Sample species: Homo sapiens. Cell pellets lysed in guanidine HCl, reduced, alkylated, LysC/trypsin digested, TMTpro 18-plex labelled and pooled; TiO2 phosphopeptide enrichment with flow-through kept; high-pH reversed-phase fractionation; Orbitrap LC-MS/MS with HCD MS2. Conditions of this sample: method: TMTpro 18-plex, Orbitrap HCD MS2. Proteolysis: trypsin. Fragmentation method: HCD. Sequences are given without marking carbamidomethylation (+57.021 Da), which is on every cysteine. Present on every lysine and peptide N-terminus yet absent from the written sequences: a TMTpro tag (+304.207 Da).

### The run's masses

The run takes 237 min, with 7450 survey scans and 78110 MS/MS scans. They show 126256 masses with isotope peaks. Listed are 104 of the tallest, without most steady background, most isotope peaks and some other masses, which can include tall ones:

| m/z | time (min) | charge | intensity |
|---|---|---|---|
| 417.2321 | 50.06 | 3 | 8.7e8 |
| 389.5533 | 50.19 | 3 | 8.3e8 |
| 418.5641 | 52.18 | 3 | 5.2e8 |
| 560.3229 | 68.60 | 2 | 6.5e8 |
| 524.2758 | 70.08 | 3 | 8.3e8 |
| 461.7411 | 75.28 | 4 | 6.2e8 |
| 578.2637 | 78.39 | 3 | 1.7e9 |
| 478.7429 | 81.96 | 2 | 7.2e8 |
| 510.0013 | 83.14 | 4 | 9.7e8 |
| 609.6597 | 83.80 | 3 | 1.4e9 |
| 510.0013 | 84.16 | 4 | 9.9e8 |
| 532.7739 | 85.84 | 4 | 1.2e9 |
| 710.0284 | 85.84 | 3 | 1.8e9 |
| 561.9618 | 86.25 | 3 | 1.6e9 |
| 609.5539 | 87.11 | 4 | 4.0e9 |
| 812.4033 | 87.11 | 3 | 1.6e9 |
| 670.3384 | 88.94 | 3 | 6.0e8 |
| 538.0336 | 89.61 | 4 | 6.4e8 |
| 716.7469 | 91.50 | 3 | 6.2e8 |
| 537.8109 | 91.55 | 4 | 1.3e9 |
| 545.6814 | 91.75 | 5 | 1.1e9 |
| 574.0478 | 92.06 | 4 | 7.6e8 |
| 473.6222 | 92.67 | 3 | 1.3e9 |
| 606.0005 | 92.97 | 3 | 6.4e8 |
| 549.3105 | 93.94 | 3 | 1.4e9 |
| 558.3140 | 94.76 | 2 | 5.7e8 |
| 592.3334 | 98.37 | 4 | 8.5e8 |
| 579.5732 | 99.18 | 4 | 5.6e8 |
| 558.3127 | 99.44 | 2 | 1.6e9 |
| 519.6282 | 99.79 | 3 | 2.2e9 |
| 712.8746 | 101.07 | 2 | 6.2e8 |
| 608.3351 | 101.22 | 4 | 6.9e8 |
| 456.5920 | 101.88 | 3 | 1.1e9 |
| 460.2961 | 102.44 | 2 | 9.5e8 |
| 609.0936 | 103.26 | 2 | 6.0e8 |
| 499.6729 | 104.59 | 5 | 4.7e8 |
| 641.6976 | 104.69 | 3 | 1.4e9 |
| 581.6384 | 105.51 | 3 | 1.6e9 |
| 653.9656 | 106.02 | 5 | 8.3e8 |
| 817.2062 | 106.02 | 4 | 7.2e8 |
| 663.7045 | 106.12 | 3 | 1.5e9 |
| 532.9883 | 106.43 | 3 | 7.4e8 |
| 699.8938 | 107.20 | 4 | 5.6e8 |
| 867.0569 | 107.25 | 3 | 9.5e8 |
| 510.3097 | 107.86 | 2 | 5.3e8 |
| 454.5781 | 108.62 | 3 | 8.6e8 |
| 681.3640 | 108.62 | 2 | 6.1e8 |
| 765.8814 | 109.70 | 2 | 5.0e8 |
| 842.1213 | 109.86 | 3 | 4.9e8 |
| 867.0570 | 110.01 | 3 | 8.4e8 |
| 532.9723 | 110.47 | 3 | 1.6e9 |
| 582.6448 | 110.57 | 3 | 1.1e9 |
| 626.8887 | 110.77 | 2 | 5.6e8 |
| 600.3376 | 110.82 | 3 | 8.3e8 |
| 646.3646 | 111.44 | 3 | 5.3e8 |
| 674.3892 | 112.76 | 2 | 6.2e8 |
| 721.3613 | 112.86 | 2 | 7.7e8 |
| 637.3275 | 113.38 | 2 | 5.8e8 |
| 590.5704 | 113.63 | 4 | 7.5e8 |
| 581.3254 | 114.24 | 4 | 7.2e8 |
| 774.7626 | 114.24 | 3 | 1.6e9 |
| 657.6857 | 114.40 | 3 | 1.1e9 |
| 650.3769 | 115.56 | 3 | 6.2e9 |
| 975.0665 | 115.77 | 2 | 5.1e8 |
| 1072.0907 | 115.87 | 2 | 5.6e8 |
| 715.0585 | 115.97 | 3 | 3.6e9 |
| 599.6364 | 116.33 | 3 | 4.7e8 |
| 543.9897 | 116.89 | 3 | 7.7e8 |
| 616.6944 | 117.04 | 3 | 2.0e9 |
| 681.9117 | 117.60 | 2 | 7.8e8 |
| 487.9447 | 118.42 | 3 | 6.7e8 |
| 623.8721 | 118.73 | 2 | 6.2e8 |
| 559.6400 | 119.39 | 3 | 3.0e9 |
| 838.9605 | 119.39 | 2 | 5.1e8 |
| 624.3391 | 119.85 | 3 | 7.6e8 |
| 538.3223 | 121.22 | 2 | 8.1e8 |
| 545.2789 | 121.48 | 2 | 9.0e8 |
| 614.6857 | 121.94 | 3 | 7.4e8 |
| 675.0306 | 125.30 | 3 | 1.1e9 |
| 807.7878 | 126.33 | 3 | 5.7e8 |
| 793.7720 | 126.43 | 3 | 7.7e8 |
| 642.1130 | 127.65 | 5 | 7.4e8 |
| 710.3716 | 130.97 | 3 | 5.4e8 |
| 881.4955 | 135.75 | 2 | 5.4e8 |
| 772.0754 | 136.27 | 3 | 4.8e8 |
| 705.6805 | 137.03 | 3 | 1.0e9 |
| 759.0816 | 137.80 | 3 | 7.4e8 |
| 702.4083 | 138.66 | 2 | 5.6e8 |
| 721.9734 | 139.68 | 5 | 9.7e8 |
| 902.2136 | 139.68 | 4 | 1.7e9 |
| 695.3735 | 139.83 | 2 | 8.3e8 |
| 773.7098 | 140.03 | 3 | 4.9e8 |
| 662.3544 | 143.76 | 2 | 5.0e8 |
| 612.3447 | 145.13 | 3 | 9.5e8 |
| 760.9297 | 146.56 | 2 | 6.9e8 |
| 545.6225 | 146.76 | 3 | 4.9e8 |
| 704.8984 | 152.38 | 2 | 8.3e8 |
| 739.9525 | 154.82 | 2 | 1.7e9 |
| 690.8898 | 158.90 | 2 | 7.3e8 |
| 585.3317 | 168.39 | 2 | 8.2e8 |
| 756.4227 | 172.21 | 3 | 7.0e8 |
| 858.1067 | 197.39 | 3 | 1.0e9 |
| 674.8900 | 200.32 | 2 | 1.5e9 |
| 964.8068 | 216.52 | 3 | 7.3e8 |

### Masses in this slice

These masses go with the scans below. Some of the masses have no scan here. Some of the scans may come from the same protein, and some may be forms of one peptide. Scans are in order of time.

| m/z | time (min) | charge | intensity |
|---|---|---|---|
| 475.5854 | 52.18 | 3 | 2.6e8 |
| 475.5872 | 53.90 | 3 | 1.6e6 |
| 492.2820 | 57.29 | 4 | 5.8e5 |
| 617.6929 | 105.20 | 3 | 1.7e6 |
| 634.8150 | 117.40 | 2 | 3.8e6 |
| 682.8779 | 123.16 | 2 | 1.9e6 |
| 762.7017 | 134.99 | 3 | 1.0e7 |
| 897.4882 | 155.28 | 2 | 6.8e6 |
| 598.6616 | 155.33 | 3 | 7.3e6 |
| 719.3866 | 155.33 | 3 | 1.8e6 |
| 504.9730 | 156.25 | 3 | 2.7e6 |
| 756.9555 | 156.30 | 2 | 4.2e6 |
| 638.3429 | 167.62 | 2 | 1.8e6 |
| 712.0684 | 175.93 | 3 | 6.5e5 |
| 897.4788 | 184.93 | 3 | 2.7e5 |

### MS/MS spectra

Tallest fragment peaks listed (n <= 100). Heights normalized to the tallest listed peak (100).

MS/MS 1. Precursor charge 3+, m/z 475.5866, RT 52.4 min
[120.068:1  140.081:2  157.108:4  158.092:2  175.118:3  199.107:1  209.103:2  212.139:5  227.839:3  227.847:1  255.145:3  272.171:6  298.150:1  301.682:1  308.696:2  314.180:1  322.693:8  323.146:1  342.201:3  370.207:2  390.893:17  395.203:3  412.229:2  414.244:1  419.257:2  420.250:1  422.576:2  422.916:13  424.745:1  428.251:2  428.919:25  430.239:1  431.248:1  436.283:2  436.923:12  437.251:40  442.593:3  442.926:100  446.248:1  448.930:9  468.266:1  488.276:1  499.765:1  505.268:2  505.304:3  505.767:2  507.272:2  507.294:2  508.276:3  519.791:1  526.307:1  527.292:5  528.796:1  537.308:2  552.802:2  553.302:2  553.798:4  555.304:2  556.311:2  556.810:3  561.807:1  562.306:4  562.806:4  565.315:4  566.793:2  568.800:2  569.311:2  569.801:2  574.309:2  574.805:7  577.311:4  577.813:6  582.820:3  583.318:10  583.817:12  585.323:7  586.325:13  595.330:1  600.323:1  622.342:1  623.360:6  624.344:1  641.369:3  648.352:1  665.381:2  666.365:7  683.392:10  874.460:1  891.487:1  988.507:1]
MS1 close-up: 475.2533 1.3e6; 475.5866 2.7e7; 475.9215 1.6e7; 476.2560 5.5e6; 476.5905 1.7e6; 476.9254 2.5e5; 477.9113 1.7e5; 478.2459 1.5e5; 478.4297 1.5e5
Proposed peptide: NS[Phospho]RPTGRPR - 75% / none of these - 25%
From: Serine/arginine-rich splicing factor 10 (SRSF10, O75494), if the peptide is right
What each peak is: p-98^3 at 442.93, y6 at 683.39, b3-98^2 at 322.69, y6-17 at 666.37, y2 at 272.17, y1-18 at 157.11, y2-17 at 255.15, y1 at 175.12, y6^2 at 342.20, b1 at 419.26, y5-17 at 569.31, internal RPTG at 412.23, y6-18 at 665.38, y1-17 at 158.09, y7^2 at 420.25, b2-98 at 488.28, y4-17 at 468.27

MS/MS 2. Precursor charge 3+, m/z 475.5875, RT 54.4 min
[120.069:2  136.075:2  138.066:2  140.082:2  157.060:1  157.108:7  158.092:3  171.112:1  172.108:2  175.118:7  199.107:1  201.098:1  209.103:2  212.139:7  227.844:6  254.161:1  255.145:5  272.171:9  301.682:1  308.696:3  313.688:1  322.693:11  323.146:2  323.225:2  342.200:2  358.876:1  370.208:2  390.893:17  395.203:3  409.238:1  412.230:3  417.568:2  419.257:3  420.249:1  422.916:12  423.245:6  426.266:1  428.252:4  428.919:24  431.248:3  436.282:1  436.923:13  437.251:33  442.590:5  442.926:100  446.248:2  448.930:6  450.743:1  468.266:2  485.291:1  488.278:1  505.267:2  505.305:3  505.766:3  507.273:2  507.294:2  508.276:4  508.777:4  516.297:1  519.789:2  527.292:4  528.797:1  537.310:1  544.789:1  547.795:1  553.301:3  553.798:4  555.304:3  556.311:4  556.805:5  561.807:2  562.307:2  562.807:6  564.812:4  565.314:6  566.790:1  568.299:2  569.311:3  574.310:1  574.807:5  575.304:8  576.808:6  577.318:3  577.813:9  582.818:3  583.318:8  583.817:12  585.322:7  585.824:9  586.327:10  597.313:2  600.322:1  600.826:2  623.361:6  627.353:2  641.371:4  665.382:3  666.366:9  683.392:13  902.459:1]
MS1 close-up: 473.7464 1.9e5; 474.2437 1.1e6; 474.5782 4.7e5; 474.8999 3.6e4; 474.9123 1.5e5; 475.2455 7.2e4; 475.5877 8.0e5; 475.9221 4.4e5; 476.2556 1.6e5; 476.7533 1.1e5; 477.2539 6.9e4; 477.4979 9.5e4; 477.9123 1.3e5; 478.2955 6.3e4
Proposed peptide: NS[Phospho]RPTGRPR - 75% / none of these - 25%
From: Serine/arginine-rich splicing factor 10 (SRSF10, O75494), if the peptide is right
What each peak is: p-98^3 at 442.93, y6 at 683.39, b3-98^2 at 322.69, y2 at 272.17, y6-17 at 666.37, y1 at 175.12, y1-18 at 157.11, y2-17 at 255.15, y1-17 at 158.09, b1 at 419.26, y5-17 at 569.31, y6-18 at 665.38, internal RPTG at 412.23, y4-17 at 468.27, y6^2 at 342.20, y4 at 485.29, b2-98 at 488.28, y2-18 at 254.16, y7^2 at 420.25

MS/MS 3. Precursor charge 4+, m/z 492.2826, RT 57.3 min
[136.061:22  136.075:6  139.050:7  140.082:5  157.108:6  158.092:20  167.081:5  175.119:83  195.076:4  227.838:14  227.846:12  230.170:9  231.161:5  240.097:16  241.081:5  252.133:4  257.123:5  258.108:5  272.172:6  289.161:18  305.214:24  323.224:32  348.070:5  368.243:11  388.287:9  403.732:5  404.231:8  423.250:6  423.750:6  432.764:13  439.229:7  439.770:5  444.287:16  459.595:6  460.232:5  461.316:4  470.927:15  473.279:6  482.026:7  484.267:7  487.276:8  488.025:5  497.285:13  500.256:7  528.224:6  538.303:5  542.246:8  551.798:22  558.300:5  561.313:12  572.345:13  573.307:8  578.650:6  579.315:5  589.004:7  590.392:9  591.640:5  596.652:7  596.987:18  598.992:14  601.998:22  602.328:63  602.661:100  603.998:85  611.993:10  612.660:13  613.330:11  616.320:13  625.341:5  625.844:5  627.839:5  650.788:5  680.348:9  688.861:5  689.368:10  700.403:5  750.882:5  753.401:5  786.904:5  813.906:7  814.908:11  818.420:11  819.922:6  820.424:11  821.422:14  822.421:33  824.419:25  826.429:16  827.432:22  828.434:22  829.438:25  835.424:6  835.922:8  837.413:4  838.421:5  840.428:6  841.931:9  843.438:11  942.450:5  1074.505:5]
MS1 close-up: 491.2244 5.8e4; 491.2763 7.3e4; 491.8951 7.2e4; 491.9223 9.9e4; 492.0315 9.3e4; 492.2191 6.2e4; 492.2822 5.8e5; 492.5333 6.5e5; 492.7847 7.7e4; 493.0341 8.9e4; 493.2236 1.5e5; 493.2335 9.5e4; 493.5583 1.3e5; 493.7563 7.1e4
Proposed peptide: RQQQQEEQKR - 99%
From: GRB10-interacting GYF protein 1 (GIGYF1, O75420)
What each peak is: y1 at 175.12, intact tag at 305.21, b6^2 at 551.80, y1-17 at 158.09, y4^2 at 432.76, y5^2 at 497.29, b7^2 at 616.32, b2-17 at 572.35, y6^2 at 561.31, y3^2 at 368.24, y8^2 at 689.37, b8^2 at 680.35, y2-17 at 590.39, b5^2 at 487.28, y1-18 at 157.11, b4^2 at 423.25, b1^2 at 231.16, p-17^4 at 488.03, y7^2+i at 625.84, y9^2 at 753.40, b3-17 at 700.40, y7^2 at 625.34, b1 at 461.32

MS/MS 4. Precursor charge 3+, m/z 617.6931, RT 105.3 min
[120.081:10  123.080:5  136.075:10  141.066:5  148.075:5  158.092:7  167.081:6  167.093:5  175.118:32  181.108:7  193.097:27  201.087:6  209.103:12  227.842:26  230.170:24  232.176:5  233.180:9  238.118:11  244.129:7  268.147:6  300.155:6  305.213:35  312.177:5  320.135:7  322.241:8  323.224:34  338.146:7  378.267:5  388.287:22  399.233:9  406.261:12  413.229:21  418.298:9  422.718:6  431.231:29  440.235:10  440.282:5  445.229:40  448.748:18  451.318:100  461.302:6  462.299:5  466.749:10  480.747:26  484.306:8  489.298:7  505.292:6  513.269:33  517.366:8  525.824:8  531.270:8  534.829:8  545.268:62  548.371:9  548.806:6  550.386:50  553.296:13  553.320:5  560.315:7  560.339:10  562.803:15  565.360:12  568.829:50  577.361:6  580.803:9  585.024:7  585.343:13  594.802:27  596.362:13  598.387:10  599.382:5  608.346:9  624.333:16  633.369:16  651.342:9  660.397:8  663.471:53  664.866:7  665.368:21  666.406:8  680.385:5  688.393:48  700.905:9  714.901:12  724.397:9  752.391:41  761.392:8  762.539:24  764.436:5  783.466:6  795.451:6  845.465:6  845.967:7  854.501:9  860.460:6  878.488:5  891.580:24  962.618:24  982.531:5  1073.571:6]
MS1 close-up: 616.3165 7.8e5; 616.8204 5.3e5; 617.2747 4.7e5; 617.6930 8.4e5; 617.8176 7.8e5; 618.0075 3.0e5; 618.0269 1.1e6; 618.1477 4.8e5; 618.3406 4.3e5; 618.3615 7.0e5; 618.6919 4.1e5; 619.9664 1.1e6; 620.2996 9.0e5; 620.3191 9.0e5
Proposed peptide: CLSSEHAVIVK - 90% / CLSSHEAVIVK - 10%
From: Ubiquitin carboxyl-terminal hydrolase 28 (USP28, Q96RU2)
What each peak is (best match): y1 at 451.32, b7^2 at 545.27, y3 at 663.47, y2 at 550.39, b4 at 752.39, intact tag at 305.21, b8^2 at 594.80, y4 at 762.54, y8-17^2 at 585.34, b9^2 at 651.34, a4 at 724.40, internal EHA-18 at 320.14, internal EHA at 338.15, b2-18 at 560.32

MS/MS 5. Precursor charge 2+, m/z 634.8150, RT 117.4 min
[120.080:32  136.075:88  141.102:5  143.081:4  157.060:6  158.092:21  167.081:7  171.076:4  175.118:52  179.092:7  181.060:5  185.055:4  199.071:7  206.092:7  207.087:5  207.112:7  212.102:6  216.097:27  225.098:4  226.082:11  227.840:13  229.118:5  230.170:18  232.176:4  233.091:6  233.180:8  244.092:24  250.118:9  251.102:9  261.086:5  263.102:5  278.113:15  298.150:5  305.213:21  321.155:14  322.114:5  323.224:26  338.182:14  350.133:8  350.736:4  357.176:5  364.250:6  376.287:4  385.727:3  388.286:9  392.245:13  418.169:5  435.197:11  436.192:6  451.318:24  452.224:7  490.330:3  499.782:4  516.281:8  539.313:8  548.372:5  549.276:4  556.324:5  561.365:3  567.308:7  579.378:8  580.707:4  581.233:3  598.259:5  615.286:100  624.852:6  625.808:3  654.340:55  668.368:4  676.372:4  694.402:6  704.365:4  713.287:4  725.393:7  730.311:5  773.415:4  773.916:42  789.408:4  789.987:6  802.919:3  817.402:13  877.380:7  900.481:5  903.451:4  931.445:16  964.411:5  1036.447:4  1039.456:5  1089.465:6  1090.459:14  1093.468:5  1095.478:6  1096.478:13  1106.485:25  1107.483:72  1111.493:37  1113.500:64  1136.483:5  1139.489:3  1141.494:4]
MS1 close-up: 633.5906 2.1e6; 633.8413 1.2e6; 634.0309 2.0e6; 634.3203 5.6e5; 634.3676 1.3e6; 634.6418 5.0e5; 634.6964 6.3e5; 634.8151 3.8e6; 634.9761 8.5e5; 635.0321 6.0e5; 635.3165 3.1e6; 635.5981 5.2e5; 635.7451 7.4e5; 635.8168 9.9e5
Proposed peptide: SFDYNYR - 99%
From: Serine/arginine-rich splicing factor 10 (SRSF10, O75494)
What each peak is: y4 at 615.29, imm Y at 136.08, b3 at 654.34, y1 at 175.12, imm F at 120.08, y1-17 at 158.09, intact tag at 305.21, b5 at 931.45, y2 at 338.18, y2-17 at 321.16, b1 at 392.25, b4 at 817.40, y3-17 at 435.20, b2 at 539.31, y3 at 452.22, y6 at 877.38, a1 at 364.25, y4-17 at 598.26, y5 at 730.31, y5-17 at 713.29, a5 at 903.45, a4 at 789.41, p-18^2 at 625.81

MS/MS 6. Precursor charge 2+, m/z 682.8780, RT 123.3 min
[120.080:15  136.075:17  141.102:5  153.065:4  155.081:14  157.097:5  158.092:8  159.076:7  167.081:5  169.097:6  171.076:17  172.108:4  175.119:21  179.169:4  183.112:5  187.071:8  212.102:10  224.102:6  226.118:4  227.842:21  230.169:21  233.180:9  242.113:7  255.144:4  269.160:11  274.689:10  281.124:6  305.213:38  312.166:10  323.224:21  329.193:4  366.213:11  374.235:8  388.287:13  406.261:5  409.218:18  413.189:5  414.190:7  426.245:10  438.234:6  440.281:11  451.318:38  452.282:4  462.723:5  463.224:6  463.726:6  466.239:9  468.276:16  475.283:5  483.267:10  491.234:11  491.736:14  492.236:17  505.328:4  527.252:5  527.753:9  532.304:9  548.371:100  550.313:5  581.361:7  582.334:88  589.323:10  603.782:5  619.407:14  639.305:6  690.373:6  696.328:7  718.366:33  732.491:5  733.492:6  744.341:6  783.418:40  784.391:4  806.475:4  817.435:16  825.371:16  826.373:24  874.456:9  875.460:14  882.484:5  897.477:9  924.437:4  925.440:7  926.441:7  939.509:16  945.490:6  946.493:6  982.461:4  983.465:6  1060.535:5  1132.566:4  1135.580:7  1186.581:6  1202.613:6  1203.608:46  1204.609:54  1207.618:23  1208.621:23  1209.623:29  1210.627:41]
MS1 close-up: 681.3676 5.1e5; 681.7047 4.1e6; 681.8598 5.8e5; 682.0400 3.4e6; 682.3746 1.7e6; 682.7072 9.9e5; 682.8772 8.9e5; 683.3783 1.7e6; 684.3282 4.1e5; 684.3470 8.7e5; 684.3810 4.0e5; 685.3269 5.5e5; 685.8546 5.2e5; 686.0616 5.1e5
Proposed peptide: no peptide assigned

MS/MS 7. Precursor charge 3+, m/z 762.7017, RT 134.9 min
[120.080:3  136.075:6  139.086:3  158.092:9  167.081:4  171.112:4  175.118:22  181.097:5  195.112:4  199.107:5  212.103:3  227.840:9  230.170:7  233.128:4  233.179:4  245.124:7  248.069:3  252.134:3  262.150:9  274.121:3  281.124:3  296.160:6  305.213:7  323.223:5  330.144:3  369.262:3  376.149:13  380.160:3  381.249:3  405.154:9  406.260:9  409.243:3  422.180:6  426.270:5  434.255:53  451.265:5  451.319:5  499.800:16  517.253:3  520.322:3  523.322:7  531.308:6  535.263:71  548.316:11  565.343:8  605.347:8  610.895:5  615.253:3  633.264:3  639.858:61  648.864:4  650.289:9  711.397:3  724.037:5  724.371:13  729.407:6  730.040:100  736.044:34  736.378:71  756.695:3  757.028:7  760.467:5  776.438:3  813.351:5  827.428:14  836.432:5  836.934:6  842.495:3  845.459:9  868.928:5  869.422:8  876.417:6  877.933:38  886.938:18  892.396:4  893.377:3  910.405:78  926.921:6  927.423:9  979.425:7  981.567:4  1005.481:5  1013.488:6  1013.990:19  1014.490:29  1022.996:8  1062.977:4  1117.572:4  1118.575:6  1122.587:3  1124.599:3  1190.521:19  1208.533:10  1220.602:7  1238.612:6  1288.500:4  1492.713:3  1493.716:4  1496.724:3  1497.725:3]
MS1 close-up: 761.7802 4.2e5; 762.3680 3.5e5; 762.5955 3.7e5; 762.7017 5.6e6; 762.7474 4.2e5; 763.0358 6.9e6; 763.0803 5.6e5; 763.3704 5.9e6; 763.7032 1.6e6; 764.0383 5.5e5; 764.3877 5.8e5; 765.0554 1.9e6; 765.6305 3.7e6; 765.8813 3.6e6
Proposed peptide: EPPTIRPNS[Phospho]PYDLCSR - 99%
From: Ubiquitin carboxyl-terminal hydrolase 28 (USP28, Q96RU2)
What each peak is: p-98^3 at 730.04, y7 at 910.41, y4 at 535.26, b9-98^2 at 639.86, b1 at 434.26, y15-98^2 at 877.93, y1 at 175.12, y10-98 at 1190.52, b6^2 at 499.80, b12-98^2 at 827.43, internal PYD at 376.15, y2 at 262.15, y15^2+i at 927.42, y3-17 at 405.15, a1 at 406.26, y5 at 650.29, y1-17 at 158.09, b8^2 at 605.35, internal PPTIR at 565.34, p-17^3 at 757.03, y8-98 at 979.43, intact tag at 305.21, y2-17 at 245.12, b2 at 531.31, b4 at 729.41, y3 at 422.18, y15^2 at 926.92, b12^2 at 876.42, internal PPT at 296.16, imm Y at 136.08, internal PT at 199.11, internal PT-18 at 181.10, y6 at 813.35, internal PP at 195.11, y7-18 at 892.40, b6-17 at 981.57, y10 at 1288.50, internal PT-28 at 171.11, internal PPTI at 409.24, internal CS at 248.07, internal PN at 212.10, p-18^3 at 756.70, b5 at 842.50, y7-17 at 893.38, b4-18 at 711.40, internal LC at 274.12, y4-18 at 517.25, y5-17 at 633.26

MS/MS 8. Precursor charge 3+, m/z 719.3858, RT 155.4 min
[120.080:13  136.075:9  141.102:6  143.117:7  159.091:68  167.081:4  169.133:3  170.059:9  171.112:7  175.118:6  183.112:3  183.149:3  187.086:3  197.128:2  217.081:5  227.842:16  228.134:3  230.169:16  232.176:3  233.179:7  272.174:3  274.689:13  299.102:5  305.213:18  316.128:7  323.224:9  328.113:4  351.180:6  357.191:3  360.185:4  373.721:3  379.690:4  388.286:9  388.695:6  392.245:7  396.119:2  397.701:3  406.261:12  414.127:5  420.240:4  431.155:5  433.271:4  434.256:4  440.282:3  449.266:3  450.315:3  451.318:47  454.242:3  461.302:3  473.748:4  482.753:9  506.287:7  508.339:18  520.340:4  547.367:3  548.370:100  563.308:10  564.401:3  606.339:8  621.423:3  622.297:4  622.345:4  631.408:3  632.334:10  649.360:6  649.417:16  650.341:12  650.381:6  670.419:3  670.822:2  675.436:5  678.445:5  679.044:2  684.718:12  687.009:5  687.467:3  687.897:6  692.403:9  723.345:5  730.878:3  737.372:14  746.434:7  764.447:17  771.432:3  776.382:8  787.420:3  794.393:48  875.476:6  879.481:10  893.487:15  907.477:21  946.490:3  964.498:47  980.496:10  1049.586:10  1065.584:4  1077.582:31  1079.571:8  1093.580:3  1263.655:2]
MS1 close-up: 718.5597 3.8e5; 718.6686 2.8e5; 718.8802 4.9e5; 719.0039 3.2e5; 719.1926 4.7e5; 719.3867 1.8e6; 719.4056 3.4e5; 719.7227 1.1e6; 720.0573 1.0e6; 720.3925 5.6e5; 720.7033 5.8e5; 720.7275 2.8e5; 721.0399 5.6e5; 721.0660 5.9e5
Proposed peptide: SGGGSSGLGLWEDTPK - 99%
From: GRB10-interacting GYF protein 1 (GIGYF1, O75420)
What each peak is: y2 at 548.37, imm W at 159.09, b7 at 794.39, y1 at 451.32, b9 at 964.50, b10 at 1077.58, b8 at 907.48, intact tag at 305.21, y4 at 764.45, y3 at 649.42, y5 at 893.49, b6 at 737.37, y2^2 at 274.69, b5 at 650.34, b4 at 563.31, b5-18 at 632.33, a10 at 1049.59, a8 at 879.48, b7-18 at 776.38, y6 at 1079.57, b1 at 392.25, b3 at 506.29, y4-18 at 746.43, internal GL-28 at 143.12, internal GL at 171.11, internal WE at 316.13, y5-18 at 875.48, internal DT at 217.08, internal WED at 431.16, a5 at 622.35, b2 at 449.27, b9-18 at 946.49, y4-18^2 at 373.72, y3-18 at 631.41, internal GLG at 228.13, internal GLW at 357.19, b11 at 1263.66

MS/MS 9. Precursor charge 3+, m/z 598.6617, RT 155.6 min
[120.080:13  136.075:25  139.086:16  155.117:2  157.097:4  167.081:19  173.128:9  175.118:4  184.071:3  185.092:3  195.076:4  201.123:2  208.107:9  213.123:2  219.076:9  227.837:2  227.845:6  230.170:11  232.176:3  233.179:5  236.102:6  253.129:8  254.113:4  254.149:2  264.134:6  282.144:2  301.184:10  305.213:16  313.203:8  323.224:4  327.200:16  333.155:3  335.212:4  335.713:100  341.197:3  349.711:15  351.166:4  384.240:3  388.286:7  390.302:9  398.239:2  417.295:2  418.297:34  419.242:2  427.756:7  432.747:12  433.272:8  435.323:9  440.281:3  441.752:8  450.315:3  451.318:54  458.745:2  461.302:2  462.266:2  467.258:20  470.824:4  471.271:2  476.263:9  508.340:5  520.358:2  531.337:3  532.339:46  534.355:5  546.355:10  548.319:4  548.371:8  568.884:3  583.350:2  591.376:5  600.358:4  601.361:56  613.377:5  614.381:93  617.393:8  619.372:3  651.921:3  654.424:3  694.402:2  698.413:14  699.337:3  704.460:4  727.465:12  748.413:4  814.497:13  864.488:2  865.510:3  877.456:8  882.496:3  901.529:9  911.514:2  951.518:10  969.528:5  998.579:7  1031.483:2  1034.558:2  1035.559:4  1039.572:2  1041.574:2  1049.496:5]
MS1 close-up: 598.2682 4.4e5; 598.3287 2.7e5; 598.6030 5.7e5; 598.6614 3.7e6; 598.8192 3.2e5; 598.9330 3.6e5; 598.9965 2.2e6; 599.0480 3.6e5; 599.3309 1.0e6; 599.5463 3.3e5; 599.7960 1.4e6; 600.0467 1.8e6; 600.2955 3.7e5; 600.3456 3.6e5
Proposed peptide: LNS[Phospho]PPSSIYK - 99%
From: Fibronectin type III domain-containing protein 3B (FNDC3B, Q53EP0)
What each peak is: y2 at 614.38, b3-98 at 601.36, y1 at 451.32, b2 at 532.34, b1 at 418.30, imm Y at 136.08, internal PS-18 at 167.08, intact tag at 305.21, b4-98 at 698.41, y4 at 814.50, y3 at 727.47, a1 at 390.30, y5 at 901.53, internal SI-28 at 173.13, y6 at 998.58, internal PPS-18 at 264.13, b7-98 at 969.53, b7-18 at 1049.50, internal PS-28 at 157.10, y7^2 at 548.32, b6-98 at 882.50, b3 at 699.34, internal PS at 185.09, internal PPS at 282.14, internal SI at 201.12

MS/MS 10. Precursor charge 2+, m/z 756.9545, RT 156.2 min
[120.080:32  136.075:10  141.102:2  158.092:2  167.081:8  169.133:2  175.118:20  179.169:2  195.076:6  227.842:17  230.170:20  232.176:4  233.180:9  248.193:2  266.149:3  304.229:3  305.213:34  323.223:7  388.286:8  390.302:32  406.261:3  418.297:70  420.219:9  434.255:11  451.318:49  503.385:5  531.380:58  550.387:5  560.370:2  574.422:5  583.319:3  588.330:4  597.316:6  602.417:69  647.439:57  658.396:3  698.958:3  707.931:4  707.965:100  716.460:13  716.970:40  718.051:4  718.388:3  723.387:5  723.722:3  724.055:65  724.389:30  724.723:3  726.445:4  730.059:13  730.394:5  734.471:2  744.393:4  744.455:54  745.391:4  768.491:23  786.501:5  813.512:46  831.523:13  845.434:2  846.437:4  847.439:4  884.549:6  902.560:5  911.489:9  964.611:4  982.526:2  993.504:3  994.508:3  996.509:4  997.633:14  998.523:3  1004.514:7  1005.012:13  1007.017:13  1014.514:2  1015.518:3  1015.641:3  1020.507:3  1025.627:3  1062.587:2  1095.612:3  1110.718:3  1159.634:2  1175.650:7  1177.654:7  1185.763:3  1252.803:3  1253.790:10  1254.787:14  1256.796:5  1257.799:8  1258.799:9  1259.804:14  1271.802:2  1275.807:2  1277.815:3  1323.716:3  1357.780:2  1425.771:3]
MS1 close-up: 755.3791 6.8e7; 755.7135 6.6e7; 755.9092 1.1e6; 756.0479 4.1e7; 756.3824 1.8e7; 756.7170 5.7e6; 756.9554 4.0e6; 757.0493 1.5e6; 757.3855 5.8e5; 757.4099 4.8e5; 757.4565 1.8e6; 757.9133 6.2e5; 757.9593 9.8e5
Proposed peptide: IIAPS[Phospho]PVK - 99%
From: Band 4.1-like protein 4A (EPB41L4A, Q9HCS5)
What each peak is: p-98^2 at 707.97, b1 at 418.30, b3 at 602.42, b2 at 531.38, y3 at 647.44, y1 at 451.32, y5-98 at 813.51, intact tag at 305.21, a1 at 390.30, b5-98 at 768.49, y7-98 at 997.63, y4-98 at 716.46, y5 at 911.49, y6-98 at 884.55, a3 at 574.42, a2 at 503.39, y2 at 550.39, b7-98 at 964.61, y7 at 1095.61, b7 at 1062.59, y6 at 982.53

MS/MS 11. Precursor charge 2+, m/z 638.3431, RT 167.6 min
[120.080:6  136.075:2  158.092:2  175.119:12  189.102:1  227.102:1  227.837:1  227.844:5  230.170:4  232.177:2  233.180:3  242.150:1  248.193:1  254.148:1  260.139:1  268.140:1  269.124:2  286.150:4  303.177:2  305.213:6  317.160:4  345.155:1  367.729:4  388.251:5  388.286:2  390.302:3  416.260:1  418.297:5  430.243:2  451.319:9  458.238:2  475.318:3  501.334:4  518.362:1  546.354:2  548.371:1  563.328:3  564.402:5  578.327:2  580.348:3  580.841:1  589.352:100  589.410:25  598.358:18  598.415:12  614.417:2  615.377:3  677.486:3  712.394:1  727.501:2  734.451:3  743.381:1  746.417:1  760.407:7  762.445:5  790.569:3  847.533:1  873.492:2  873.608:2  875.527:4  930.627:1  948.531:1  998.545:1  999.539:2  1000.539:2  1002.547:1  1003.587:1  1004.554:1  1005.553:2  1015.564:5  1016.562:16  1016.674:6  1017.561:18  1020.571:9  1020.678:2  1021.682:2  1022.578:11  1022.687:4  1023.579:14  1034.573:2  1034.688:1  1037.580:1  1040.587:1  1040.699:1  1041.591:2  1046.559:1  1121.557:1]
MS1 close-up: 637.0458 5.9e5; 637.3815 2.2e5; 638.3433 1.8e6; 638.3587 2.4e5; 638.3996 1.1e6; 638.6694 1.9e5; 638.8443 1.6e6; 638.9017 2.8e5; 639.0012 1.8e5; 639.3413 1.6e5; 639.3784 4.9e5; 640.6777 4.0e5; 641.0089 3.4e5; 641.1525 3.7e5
Proposed peptide: IGAS[Phospho]FLQR - 99%
From: Aspartate aminotransferase, mitochondrial (GOT2, P00505)
What each peak is: p-98^2 at 589.35, y1 at 175.12, y7-98 at 760.41, intact tag at 305.21, imm F at 120.08, b1 at 418.30, b5-98 at 762.45, b6-98 at 875.53, y2-17 at 286.15, b4-98 at 615.38, y4 at 563.33, b2 at 475.32, a1 at 390.30, y2 at 303.18, b3 at 546.35, y1-17 at 158.09, y3 at 416.26, b7-98 at 1003.59, a3 at 518.36

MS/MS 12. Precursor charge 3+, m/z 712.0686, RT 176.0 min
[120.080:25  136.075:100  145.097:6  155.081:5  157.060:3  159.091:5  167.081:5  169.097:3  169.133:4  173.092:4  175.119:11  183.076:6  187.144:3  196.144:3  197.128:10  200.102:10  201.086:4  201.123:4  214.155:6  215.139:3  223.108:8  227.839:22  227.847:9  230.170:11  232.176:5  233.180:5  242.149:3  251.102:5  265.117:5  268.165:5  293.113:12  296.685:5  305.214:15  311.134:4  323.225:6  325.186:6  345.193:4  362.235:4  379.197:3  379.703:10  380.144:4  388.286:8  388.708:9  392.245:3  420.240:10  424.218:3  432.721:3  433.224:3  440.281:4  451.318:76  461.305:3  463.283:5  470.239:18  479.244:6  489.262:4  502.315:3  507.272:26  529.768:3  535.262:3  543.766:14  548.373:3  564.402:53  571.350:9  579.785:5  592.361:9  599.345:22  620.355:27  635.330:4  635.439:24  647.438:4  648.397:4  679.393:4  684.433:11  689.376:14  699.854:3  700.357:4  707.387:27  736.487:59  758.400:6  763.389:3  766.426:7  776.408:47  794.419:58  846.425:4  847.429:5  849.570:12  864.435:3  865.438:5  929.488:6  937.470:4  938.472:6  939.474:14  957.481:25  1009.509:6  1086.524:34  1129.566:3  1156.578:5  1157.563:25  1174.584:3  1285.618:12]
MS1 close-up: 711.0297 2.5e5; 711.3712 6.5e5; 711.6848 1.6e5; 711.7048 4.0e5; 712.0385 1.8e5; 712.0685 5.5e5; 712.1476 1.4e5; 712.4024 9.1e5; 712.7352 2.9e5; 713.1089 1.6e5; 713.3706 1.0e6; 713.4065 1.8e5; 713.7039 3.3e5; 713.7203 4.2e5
Proposed peptide: DSISSYEAQITALK - 99%
From: Rab GTPase-binding effector protein 2 (RABEP2, Q9H5N1)
What each peak is: imm Y at 136.08, y1 at 451.32, y4 at 736.49, b5 at 794.42, y2 at 564.40, b5-18 at 776.41, b7 at 1086.52, b3 at 620.36, b4 at 707.39, b2 at 507.27, b6 at 957.48, b8 at 1157.56, y3 at 635.44, intact tag at 305.21, b4-18 at 689.38, b6-18 at 939.47, internal YE at 293.11, b9 at 1285.62, y5 at 849.57, b1 at 420.24, internal IT-18 at 197.13, internal AQ at 200.10, a3 at 592.36, internal SY-28 at 223.11, a5 at 766.43, internal TA-28 at 145.10, internal EA-18 at 183.08, a6 at 929.49, internal QI-28 at 214.16, internal SY at 251.10, internal TA-18 at 155.08, internal YE-28 at 265.12, internal SYE at 380.14, internal TA at 173.09, internal SI at 201.12, internal EA at 201.09, a4 at 679.39, b2-18 at 489.26, internal IT-28 at 187.14, internal QI at 242.15, internal IT at 215.14, a1 at 392.25, a8 at 1129.57

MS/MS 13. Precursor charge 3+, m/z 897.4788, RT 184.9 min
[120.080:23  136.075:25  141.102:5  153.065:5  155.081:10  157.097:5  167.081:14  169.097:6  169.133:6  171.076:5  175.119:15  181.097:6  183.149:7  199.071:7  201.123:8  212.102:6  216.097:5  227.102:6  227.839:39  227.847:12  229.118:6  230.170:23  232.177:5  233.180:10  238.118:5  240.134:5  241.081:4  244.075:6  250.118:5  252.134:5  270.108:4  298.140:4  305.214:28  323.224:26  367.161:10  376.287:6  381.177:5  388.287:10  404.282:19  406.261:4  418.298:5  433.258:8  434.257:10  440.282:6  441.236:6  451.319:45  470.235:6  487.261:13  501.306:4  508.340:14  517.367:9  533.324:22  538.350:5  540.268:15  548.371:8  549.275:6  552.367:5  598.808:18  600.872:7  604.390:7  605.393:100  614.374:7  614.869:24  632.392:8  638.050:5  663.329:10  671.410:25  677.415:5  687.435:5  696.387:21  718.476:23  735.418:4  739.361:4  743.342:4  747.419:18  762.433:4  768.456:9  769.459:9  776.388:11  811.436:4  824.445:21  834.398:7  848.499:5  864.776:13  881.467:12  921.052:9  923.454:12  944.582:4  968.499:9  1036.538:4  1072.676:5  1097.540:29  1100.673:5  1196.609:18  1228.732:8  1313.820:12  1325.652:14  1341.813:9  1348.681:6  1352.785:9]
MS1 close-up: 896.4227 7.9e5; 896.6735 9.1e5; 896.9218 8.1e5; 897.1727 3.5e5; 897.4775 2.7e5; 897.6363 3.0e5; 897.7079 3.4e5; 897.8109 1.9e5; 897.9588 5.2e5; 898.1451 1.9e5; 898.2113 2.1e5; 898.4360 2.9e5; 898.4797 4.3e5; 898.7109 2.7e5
Proposed peptide: EVYQGSEVECTVSSLLPGK - 99%
From: Fibronectin type-III domain-containing protein 3A (FNDC3A, Q9Y2H6)
What each peak is: y3 at 605.39, y1 at 451.32, b7 at 1097.54, intact tag at 305.21, imm Y at 136.08, y4 at 718.48, b2 at 533.32, b4 at 824.45, b3 at 696.39, b8 at 1196.61, y2 at 508.34, b9 at 1325.65, b5 at 881.47, b1 at 434.26, b6 at 968.50, a1 at 406.26

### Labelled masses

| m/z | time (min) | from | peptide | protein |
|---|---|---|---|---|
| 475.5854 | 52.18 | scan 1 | NS[Phospho]RPTGRPR (uncertain) | SRSF10, if the peptide is right |
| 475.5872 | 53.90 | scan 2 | NS[Phospho]RPTGRPR (uncertain) | SRSF10, if the peptide is right |
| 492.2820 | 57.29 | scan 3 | RQQQQEEQKR | GIGYF1 |
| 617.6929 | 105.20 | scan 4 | CLSSEHAVIVK | USP28 |
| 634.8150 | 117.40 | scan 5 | SFDYNYR | SRSF10 |
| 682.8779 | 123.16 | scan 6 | no label | - |
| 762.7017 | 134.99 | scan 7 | EPPTIRPNS[Phospho]PYDLCSR | USP28 |
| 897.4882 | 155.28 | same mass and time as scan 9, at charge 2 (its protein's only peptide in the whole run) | LNS[Phospho]PPSSIYK | FNDC3B (rests on one peptide) |
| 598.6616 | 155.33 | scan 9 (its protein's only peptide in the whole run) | LNS[Phospho]PPSSIYK | FNDC3B (rests on one peptide) |
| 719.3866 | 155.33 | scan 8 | SGGGSSGLGLWEDTPK | GIGYF1 |
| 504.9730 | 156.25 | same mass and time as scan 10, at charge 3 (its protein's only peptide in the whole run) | IIAPS[Phospho]PVK | EPB41L4A (rests on one peptide) |
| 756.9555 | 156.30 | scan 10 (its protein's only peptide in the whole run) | IIAPS[Phospho]PVK | EPB41L4A (rests on one peptide) |
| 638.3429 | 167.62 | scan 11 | IGAS[Phospho]FLQR | GOT2 |
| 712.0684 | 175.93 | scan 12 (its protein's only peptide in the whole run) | DSISSYEAQITALK | RABEP2 (rests on one peptide) |
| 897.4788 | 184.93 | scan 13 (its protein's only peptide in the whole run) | EVYQGSEVECTVSSLLPGK | FNDC3A (rests on one peptide) |

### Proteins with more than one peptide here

- Scans 3 and 8: 2 peptides of GRB10-interacting GYF protein 1 (GIGYF1, O75420). These scans cover residues 710-719 and 831-846 of its 1035 residues.
- Scans 4 and 7: 2 peptides of Ubiquitin carboxyl-terminal hydrolase 28 (USP28, Q96RU2). These scans cover residues 733-743 and 1045-1060 of its 1077 residues.